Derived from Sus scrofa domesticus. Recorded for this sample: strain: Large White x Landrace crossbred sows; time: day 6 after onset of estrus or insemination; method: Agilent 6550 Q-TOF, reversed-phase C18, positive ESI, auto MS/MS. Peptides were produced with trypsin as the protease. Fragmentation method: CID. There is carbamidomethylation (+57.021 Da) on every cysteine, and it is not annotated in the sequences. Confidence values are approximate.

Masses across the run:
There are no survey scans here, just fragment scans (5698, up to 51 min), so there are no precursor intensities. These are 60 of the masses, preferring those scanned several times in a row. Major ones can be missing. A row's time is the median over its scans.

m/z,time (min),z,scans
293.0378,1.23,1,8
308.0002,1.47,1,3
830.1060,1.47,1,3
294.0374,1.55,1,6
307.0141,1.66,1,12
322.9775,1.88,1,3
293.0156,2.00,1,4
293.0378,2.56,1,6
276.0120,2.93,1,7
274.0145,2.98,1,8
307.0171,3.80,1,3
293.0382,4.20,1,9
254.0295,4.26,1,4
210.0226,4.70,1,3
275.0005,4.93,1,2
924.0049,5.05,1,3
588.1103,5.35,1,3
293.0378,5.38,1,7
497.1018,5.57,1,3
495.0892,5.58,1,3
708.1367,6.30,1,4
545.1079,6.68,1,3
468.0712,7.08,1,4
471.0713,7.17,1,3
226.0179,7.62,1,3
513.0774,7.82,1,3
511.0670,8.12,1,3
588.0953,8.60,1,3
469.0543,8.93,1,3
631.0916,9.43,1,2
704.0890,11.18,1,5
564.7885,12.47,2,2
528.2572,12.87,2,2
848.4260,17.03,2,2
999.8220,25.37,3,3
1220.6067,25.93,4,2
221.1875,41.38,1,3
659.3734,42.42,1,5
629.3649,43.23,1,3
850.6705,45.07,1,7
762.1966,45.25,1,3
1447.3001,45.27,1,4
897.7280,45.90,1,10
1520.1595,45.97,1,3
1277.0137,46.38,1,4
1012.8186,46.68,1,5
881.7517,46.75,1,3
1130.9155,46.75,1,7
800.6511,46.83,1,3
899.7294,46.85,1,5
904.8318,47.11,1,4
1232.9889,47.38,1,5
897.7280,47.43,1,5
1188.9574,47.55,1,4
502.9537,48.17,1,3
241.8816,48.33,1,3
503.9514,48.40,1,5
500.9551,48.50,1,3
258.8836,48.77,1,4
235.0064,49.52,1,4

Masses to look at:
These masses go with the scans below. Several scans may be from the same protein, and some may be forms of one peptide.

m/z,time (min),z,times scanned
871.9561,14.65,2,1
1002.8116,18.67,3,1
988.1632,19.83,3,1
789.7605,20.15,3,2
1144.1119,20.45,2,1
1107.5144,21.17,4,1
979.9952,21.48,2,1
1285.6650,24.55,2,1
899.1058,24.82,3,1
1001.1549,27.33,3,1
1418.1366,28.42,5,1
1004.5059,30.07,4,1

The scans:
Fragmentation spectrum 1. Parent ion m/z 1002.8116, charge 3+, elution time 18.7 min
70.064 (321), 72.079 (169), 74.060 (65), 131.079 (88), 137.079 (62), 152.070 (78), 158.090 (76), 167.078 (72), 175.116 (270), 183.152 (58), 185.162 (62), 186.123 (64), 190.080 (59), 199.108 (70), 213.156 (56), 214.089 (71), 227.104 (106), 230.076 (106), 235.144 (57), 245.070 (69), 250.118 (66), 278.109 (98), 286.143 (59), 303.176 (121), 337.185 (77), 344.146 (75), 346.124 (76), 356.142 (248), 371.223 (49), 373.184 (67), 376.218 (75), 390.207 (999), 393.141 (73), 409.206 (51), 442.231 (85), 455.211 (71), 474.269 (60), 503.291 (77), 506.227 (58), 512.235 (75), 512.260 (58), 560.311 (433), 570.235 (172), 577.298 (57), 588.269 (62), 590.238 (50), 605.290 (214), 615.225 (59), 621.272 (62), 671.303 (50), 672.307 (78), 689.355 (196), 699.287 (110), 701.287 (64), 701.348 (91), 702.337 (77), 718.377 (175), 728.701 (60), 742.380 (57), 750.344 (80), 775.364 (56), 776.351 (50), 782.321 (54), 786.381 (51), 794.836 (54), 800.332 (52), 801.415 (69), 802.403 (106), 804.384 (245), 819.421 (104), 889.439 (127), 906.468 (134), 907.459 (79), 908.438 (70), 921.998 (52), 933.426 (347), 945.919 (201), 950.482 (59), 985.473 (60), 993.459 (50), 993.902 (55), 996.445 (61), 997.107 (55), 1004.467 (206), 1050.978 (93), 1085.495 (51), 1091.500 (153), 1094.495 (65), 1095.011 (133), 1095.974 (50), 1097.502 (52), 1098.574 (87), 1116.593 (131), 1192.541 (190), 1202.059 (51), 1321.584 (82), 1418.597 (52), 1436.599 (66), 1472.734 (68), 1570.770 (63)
Peptide call: VLDNYLTSPLPEEVDETSAEDEGISQR (99%)
Annotated peaks: 70.064 imm(P); 72.079 imm(V); 74.060 imm(T); 158.090 y1-17; 175.116 y1; 185.162 a2; 199.108 int PE-28; 213.156 b2; 227.104 int PE; 230.076 int DN; 303.176 y2; 344.146 int EVD; 346.124 int DET; 356.142 int PEE; 373.184 y3-17; 390.207 y3; 393.141 int DNY; 442.231 b4; 455.211 int PEEV; 503.291 y4; 560.311 y5; 570.235 int PEEVD; 577.298 a5; 588.269 b5-17; 605.290 b5; 689.355 y6; 701.348 b6-17; 718.377 b6; 786.381 y7-18; 801.415 b7-18; 802.403 b7-17; 804.384 y7; 819.421 b7; 889.439 b8-17; 906.468 b8; 933.426 y8; 945.919 y17^2; 993.459 y18-18^2; 1004.467 y9; 1050.978 y19^2; 1085.495 y20-18^2; 1091.500 y10; 1094.495 y20^2; 1098.574 b10-18; 1116.593 b10; 1192.541 y11; 1321.584 y12; 1418.597 y13-18; 1436.599 y13; 1570.770 b14

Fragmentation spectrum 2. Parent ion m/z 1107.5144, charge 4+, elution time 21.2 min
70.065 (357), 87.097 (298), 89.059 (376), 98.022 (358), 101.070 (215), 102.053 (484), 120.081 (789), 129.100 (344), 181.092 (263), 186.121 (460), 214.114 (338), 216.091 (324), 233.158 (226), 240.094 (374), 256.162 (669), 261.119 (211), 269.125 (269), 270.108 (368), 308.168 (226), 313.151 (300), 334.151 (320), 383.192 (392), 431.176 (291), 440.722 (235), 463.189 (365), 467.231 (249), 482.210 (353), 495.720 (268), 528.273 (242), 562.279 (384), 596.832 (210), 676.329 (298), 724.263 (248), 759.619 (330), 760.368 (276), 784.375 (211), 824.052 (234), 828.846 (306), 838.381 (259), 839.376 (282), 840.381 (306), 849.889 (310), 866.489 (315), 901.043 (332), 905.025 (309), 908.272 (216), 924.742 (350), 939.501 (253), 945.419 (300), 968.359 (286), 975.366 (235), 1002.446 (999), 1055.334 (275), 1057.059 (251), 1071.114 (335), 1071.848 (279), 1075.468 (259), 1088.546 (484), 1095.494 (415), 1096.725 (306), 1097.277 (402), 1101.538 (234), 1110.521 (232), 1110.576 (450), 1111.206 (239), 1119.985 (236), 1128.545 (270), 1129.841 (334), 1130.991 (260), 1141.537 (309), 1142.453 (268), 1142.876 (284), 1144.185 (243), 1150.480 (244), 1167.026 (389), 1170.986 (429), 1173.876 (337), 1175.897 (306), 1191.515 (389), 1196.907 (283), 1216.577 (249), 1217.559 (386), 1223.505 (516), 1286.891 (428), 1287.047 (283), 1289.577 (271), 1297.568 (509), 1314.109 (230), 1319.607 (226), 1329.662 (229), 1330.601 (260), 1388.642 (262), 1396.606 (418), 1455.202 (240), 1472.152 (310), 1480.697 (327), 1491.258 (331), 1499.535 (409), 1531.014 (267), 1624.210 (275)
Peptide call: FWEVISDEHGIDPTGTYHGDSDLQLERINVYYNEATGGK at M+1 (40%); or FWEVISDEHGIDPTGTYHGDSDLQLERIN[Deamidated]VYYNEATGGK (5%); or FWEVISDEHGIDPTGTYHGDSDLQ[Deamidated]LERINVYYNEATGGK (5%)
Annotated peaks under the best match: 70.065 imm(P); 101.070 imm(Q); 102.053 imm(E); 120.081 imm(F); 129.100 y1-18; 186.121 y2-18; 334.151 b2; 463.189 b3; 562.279 y6; 676.329 y7; 839.376 y8; 840.381 y8 iso1; 1002.446 y9; 1101.538 y10; 1119.985 b20-18^2

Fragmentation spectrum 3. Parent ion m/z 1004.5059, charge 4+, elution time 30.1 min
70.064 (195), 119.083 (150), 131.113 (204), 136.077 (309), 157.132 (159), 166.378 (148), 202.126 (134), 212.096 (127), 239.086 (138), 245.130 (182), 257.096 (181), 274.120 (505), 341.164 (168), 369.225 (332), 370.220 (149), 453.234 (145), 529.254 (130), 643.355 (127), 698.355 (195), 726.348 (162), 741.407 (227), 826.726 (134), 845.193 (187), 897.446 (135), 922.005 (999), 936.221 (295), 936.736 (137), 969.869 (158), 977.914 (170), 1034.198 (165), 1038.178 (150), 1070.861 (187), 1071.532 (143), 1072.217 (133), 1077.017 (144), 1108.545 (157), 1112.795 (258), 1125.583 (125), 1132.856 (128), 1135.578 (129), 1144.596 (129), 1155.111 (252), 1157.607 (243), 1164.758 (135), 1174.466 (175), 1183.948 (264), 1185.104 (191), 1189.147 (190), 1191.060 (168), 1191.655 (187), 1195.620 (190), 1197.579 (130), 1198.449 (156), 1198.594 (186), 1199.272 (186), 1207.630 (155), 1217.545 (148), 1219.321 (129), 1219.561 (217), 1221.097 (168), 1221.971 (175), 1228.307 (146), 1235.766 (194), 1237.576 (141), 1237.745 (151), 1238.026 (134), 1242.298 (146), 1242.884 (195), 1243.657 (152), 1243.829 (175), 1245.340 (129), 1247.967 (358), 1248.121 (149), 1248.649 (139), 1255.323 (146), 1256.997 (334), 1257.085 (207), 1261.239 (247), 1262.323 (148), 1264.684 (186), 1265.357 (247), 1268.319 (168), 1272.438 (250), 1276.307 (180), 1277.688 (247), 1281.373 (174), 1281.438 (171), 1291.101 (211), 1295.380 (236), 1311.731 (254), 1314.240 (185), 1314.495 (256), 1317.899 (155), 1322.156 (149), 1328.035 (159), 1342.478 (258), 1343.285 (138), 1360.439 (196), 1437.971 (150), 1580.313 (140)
Peptide call: LCPGGQLPFLLYGTEVHTDTN[Deamidated]KIEEFLEAVLCPPR (25%); or LCPGGQLPFLLYGTEVHTDTNKIEEFLEAVLCPPR at M+1 (20%)
Annotated peaks under the best match: 70.064 imm(P); 136.077 imm(Y); 274.120 b2; 369.225 y3; 529.254 y4; 726.348 b7; 741.407 y6; 936.221 y33^4; 1135.578 y19^2; 1185.104 y20^2; 1247.967 y33^3

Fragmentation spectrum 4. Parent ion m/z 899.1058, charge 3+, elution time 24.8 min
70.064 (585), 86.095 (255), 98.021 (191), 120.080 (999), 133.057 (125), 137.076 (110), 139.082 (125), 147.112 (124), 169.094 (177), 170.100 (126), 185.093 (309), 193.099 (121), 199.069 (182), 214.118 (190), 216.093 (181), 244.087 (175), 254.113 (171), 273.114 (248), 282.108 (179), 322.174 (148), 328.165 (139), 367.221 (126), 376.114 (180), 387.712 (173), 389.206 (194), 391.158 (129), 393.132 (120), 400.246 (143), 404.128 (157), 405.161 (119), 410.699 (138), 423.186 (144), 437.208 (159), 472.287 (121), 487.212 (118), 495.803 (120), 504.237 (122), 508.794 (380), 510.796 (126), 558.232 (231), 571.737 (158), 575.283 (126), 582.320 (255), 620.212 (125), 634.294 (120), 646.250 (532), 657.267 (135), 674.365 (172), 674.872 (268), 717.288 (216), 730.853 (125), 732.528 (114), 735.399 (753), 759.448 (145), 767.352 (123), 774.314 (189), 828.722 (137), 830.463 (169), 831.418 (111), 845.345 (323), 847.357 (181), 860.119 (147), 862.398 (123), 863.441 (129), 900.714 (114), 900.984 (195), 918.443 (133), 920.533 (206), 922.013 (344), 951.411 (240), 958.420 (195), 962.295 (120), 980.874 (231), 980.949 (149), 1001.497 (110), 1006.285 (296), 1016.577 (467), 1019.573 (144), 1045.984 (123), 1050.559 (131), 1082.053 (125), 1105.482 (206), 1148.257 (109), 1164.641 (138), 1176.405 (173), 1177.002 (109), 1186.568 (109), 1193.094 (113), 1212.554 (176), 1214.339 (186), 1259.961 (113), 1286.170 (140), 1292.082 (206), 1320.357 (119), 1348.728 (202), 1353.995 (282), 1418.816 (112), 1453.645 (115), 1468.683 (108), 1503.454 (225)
Peptide call: DQCLEAGALFQDPSFPALPSSLGFK (99%)
Annotated peaks: 70.064 imm(P); 86.095 imm(L/I); 120.080 imm(F); 139.082 y2-17^2; 147.112 y1; 391.158 int FQD; 404.128 b3; 508.794 y10^2; 582.320 y11^2; 646.250 b5; 674.365 y13^2; 674.872 y13^2 iso1; 717.288 b6; 735.399 y7; 774.314 b7; 830.463 y8-18; 845.345 b8; 958.420 b9; 1016.577 y10; 1105.482 b10

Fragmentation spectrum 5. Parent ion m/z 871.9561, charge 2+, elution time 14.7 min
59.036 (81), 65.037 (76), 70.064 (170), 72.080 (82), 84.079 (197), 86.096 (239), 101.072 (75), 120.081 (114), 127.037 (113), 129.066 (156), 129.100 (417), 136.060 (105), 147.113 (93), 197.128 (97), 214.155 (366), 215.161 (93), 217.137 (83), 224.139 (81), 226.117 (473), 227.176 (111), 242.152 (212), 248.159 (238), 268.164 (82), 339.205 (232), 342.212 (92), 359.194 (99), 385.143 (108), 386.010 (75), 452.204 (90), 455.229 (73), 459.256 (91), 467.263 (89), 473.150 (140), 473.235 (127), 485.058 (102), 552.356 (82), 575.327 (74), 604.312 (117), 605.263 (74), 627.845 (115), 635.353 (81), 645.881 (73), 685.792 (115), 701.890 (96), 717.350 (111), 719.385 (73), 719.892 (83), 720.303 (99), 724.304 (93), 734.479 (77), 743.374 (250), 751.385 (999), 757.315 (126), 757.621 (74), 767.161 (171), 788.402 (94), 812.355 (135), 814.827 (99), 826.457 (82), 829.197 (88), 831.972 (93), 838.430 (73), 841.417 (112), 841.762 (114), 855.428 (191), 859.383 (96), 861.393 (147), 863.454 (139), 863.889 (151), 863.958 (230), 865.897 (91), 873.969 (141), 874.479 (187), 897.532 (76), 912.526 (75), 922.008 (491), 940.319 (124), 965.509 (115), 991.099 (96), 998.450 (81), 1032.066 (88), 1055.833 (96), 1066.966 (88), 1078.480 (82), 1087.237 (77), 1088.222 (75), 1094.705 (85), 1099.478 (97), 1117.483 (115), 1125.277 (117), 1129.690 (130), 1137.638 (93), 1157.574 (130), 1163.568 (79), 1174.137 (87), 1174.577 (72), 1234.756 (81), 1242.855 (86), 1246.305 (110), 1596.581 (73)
Peptide call: QIPQIQGNM[Oxidation]INLETK (90%)
Annotated peaks: 70.064 imm(P); 86.096 imm(L/I); 101.072 a1; 147.113 y1; 214.155 a2; 224.139 b2-18; 242.152 b2; 248.159 y2; 339.205 b3; 359.194 y3-18; 467.263 b4; 719.385 y13-64^2; 719.892 y13-64^2 iso1; 751.385 y13^2; 863.454 precursor-17^2; 863.958 precursor-17^2 iso1; 1163.568 y10

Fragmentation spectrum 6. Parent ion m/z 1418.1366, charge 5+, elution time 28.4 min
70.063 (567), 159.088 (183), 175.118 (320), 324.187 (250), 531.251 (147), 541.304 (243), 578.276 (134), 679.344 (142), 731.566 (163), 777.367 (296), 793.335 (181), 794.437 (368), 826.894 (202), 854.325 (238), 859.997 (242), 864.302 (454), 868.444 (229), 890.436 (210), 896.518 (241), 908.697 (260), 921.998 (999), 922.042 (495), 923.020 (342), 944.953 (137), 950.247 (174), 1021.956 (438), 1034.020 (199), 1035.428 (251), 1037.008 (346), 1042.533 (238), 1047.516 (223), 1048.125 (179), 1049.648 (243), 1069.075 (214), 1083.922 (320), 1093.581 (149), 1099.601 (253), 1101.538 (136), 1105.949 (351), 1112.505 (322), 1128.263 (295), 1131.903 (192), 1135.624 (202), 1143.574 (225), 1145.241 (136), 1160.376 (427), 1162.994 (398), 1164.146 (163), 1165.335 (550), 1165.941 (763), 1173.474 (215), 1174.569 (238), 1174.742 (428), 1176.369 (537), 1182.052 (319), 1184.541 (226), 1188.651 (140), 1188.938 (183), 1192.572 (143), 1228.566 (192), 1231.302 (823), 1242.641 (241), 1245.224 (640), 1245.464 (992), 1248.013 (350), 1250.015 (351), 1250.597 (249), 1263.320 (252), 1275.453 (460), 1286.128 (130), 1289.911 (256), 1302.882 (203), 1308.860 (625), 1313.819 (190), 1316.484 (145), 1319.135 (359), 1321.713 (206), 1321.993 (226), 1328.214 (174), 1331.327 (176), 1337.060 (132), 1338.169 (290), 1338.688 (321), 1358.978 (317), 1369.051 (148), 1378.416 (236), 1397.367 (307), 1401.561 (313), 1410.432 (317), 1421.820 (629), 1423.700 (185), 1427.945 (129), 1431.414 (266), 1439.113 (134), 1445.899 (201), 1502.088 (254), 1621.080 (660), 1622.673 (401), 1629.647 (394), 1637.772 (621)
Peptide call: no peptide assigned

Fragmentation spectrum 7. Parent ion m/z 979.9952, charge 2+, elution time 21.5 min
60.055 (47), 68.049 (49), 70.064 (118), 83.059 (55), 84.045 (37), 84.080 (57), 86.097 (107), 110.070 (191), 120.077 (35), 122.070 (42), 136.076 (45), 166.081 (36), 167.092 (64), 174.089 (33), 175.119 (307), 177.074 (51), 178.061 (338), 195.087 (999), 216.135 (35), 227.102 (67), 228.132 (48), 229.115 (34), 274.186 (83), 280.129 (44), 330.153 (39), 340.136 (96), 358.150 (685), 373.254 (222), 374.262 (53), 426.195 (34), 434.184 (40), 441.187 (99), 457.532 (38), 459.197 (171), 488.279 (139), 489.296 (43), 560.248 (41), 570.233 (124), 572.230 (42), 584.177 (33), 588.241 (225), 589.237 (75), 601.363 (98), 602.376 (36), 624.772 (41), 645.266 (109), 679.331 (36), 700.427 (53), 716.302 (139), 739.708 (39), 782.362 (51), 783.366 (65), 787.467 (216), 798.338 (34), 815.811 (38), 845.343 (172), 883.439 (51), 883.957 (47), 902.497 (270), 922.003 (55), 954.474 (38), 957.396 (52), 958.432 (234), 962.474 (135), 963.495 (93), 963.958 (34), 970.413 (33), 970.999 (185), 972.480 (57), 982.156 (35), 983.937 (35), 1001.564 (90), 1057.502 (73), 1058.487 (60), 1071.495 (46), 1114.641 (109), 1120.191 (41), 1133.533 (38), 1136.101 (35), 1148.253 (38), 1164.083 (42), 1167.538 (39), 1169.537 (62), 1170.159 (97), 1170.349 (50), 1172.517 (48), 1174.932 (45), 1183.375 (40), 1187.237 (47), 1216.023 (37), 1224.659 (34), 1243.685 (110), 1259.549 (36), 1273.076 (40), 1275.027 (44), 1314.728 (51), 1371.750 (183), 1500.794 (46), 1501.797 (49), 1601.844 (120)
Peptide call: GHYTEGAELVDSVLDVVR (99%)
Annotated peaks: 84.045 imm(E-18); 86.097 imm(L/I); 110.070 imm(H); 136.076 imm(Y); 167.092 a2; 175.119 y1; 177.074 b2-18; 195.087 b2; 274.186 y2; 330.153 a3; 340.136 b3-18; 358.150 b3; 373.254 y3; 441.187 b4-18; 459.197 b4; 488.279 y4; 560.248 a5; 570.233 b5-18; 588.241 b5; 601.363 y5; 645.266 b6; 700.427 y6; 716.302 b7; 787.467 y7; 845.343 b8; 902.497 y8; 958.432 b9; 970.999 precursor-18^2; 1001.564 y9; 1057.502 b10; 1114.641 y10; 1172.517 b11; 1243.685 y11; 1259.549 b12; 1314.728 y12; 1371.750 y13; 1500.794 y14; 1501.797 y14 iso1; 1601.844 y15

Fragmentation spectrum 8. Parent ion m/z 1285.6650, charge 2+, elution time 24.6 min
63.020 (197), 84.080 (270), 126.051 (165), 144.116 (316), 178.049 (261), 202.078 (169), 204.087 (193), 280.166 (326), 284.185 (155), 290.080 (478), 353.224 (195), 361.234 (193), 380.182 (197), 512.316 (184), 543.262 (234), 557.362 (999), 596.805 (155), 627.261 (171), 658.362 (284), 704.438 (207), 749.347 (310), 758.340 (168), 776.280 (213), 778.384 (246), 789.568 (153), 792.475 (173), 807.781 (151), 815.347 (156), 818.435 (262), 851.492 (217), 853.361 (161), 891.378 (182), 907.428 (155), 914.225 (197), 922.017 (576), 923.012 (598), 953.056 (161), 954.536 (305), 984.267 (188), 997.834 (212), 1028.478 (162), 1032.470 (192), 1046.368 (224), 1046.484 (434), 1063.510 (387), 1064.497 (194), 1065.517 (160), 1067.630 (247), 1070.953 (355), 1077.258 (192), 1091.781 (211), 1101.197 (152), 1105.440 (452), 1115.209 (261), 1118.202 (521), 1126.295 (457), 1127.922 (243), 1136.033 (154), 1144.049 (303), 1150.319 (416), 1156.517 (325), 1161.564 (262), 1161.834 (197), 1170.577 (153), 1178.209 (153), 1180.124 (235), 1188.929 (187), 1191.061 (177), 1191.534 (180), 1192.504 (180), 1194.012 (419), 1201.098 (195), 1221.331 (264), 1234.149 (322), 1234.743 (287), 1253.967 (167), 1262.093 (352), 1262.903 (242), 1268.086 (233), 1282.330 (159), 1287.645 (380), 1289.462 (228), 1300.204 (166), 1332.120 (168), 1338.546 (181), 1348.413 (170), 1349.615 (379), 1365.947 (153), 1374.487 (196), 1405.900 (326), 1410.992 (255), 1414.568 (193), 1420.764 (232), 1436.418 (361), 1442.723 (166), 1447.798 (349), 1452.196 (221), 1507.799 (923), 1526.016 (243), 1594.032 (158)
Peptide call: GIISDGNSYGVPDDLLYSFPVTIK (70%)
Annotated peaks: 84.080 imm(K-17); 353.224 b4-18; 557.362 y5; 704.438 y6; 907.428 b9; 954.536 y8; 1046.484 b11-17; 1063.510 b11; 1067.630 y9; 1144.049 y21^2; 1507.799 y13

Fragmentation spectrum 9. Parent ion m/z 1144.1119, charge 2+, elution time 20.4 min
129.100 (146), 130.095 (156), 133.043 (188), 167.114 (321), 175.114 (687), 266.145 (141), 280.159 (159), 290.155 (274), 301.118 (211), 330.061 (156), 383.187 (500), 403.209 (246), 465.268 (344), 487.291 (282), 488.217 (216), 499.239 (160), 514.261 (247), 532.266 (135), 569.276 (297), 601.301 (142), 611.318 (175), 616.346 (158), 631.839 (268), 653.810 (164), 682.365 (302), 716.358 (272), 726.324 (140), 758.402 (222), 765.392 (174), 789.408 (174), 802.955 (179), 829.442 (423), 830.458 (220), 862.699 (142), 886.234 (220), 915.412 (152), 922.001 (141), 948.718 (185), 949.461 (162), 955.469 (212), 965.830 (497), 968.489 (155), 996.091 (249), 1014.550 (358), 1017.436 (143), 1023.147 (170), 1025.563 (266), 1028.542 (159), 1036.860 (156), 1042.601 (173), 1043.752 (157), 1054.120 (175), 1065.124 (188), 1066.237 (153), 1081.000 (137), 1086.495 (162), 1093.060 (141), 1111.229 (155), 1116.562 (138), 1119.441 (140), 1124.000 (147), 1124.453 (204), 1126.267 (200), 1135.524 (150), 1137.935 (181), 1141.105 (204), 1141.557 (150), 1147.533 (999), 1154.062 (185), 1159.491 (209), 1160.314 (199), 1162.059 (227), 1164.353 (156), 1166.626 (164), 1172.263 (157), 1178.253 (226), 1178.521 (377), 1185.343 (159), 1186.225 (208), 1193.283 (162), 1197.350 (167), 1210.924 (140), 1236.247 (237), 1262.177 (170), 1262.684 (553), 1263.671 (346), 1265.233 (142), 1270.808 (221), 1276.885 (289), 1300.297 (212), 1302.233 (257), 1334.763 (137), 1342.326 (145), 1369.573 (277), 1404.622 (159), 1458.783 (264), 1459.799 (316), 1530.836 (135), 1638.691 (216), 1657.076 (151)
Peptide call: FIPLSEAAPVPPIPNEQQLAR (60%)
Annotated peaks: 175.114 y1; 487.291 y4; 631.839 y11^2; 758.402 b7; 829.442 b8; 955.469 y8; 1025.563 b10; 1262.684 y11; 1458.783 y13; 1459.799 y13 iso1

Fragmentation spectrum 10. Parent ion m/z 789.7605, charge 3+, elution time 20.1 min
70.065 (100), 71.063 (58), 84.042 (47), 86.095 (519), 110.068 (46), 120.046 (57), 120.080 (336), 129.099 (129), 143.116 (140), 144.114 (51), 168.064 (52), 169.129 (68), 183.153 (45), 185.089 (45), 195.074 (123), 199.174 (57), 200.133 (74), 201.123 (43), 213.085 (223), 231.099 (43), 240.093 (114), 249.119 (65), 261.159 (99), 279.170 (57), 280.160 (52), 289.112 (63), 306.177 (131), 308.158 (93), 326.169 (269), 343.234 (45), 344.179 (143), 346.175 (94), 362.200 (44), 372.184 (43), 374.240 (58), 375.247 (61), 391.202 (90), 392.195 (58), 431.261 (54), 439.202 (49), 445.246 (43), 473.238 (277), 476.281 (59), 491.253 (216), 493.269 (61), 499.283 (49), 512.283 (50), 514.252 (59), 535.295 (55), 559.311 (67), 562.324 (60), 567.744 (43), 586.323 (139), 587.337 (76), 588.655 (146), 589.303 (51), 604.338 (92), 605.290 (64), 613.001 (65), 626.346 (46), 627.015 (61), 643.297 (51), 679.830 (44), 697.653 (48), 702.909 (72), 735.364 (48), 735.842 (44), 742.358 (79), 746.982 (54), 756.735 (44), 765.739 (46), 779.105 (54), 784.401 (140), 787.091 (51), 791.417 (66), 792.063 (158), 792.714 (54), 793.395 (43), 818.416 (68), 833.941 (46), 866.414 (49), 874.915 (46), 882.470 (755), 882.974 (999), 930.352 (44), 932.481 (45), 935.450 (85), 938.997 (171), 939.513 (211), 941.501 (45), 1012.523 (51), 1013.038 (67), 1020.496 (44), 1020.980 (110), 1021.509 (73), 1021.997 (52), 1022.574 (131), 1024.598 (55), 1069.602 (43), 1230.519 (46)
Peptide call: ETLFLPVSTEEVPPRPPSFPK (90%)
Annotated peaks: 70.065 imm(P); 86.095 imm(L/I); 120.080 imm(F); 213.085 b2-18; 231.099 b2; 326.169 b3-18; 344.179 b3; 473.238 b4-18; 491.253 b4; 514.252 int PVSTE; 535.295 int PRPPS; 586.323 b5-18; 604.338 b5; 784.401 y14^2; 833.941 y15^2; 882.470 y16^2; 882.974 y16^2 iso1; 938.997 y17^2; 1022.574 y9

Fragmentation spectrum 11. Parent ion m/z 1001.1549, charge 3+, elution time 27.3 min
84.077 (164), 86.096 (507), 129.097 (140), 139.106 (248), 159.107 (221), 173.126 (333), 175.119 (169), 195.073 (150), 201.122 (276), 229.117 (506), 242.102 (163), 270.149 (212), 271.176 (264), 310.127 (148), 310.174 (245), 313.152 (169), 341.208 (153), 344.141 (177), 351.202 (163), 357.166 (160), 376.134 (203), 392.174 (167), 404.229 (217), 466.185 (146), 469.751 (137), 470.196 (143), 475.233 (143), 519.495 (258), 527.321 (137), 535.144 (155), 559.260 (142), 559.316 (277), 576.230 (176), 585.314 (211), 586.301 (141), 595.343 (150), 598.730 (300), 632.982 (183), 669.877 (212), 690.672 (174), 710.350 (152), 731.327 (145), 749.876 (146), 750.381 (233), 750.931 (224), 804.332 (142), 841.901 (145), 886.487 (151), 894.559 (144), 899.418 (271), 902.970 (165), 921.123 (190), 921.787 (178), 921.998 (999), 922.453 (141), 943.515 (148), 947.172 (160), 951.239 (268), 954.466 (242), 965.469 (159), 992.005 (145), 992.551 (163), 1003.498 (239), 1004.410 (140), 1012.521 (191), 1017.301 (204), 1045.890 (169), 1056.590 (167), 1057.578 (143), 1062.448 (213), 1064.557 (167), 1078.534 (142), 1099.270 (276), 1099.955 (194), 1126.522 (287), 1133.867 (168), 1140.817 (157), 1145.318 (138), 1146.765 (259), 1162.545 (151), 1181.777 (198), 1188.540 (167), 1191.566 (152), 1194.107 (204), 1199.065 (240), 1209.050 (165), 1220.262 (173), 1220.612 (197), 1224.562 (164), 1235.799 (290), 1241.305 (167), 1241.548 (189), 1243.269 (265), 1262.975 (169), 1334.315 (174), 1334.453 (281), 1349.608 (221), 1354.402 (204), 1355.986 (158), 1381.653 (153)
Peptide call: unknown

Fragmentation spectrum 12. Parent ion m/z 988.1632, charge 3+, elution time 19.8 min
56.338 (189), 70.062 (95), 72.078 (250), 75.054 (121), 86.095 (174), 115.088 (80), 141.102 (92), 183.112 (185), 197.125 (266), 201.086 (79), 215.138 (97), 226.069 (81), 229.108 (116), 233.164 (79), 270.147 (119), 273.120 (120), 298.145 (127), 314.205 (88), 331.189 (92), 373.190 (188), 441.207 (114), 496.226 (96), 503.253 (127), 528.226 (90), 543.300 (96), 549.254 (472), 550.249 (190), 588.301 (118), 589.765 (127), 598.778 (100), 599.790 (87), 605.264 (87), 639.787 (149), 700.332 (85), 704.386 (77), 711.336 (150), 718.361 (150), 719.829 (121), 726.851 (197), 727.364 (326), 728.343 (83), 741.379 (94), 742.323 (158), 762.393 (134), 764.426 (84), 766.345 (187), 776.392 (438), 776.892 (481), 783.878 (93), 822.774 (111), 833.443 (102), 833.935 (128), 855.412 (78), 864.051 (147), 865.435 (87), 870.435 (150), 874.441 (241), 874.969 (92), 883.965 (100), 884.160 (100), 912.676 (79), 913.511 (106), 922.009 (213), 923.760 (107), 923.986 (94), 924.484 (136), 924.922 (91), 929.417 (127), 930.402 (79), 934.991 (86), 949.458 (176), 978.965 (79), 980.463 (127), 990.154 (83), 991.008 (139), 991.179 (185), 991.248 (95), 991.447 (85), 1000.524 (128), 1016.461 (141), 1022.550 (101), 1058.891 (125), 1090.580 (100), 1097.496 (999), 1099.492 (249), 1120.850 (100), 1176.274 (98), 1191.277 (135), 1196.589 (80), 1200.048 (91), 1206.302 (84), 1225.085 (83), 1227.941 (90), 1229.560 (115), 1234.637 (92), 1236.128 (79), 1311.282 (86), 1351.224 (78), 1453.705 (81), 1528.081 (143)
Peptide call: EIAEAYLGHPVSN[Deamidated]AVITVPAYFNDSQR (30%)
Annotated peaks: 72.078 imm(V); 86.095 imm(L/I); 215.138 a2; 373.190 y3-17; 496.226 int AYFN; 549.254 y9^2; 598.778 y10^2; 718.361 b14-18^2; 727.364 b14^2; 766.345 y6; 776.892 b15^2; 833.443 b16^2; 874.969 b17-18^2; 883.965 b17^2; 924.484 b18-18^2; 929.417 y7; 1097.496 y9; 1196.589 y10; 1453.705 b14

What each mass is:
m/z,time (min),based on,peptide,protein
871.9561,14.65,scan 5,QIPQIQGNM[Oxidation]INLETK,SLC15A2
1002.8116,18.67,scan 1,VLDNYLTSPLPEEVDETSAEDEGISQR,CLIC1
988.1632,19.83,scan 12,EIAEAYLGHPVSN[Deamidated]AVITVPAYFNDSQR (only a guess),"HSPA1B, if the peptide is right"
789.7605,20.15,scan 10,ETLFLPVSTEEVPPRPPSFPK,SLC15A2
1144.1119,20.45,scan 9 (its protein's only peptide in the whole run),FIPLSEAAPVPPIPNEQQLAR (uncertain),"COP9 signalosome complex subunit 8 (A0A8D1RF58), if the peptide is right (rests on one peptide)"
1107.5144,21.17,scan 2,FWEVISDEHGIDPTGTYHGDSDLQLERINVYYNEATGGK at M+1 (only a guess),"a variant or close relative of TUBB, if the peptide is right"
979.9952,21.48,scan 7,GHYTEGAELVDSVLDVVR,TUBB (or a close relative)
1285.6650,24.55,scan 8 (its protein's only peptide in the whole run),GIISDGNSYGVPDDLLYSFPVTIK (uncertain),"MDH1, if the peptide is right (rests on one peptide)"
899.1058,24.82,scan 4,DQCLEAGALFQDPSFPALPSSLGFK,Calpain-2 catalytic subunit (A0A8D1V4E1)
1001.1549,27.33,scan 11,unknown,-
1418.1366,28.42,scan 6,unknown,-
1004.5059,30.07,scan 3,LCPGGQLPFLLYGTEVHTDTN[Deamidated]KIEEFLEAVLCPPR (only a guess),"CLIC1, if the peptide is right"

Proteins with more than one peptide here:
- Scans 5 and 10: 2 peptides of Solute carrier family 15 member 2 (SLC15A2, A0A4X1TBF2). These scans cover residues 22-42 and 722-736 of its 740 residues.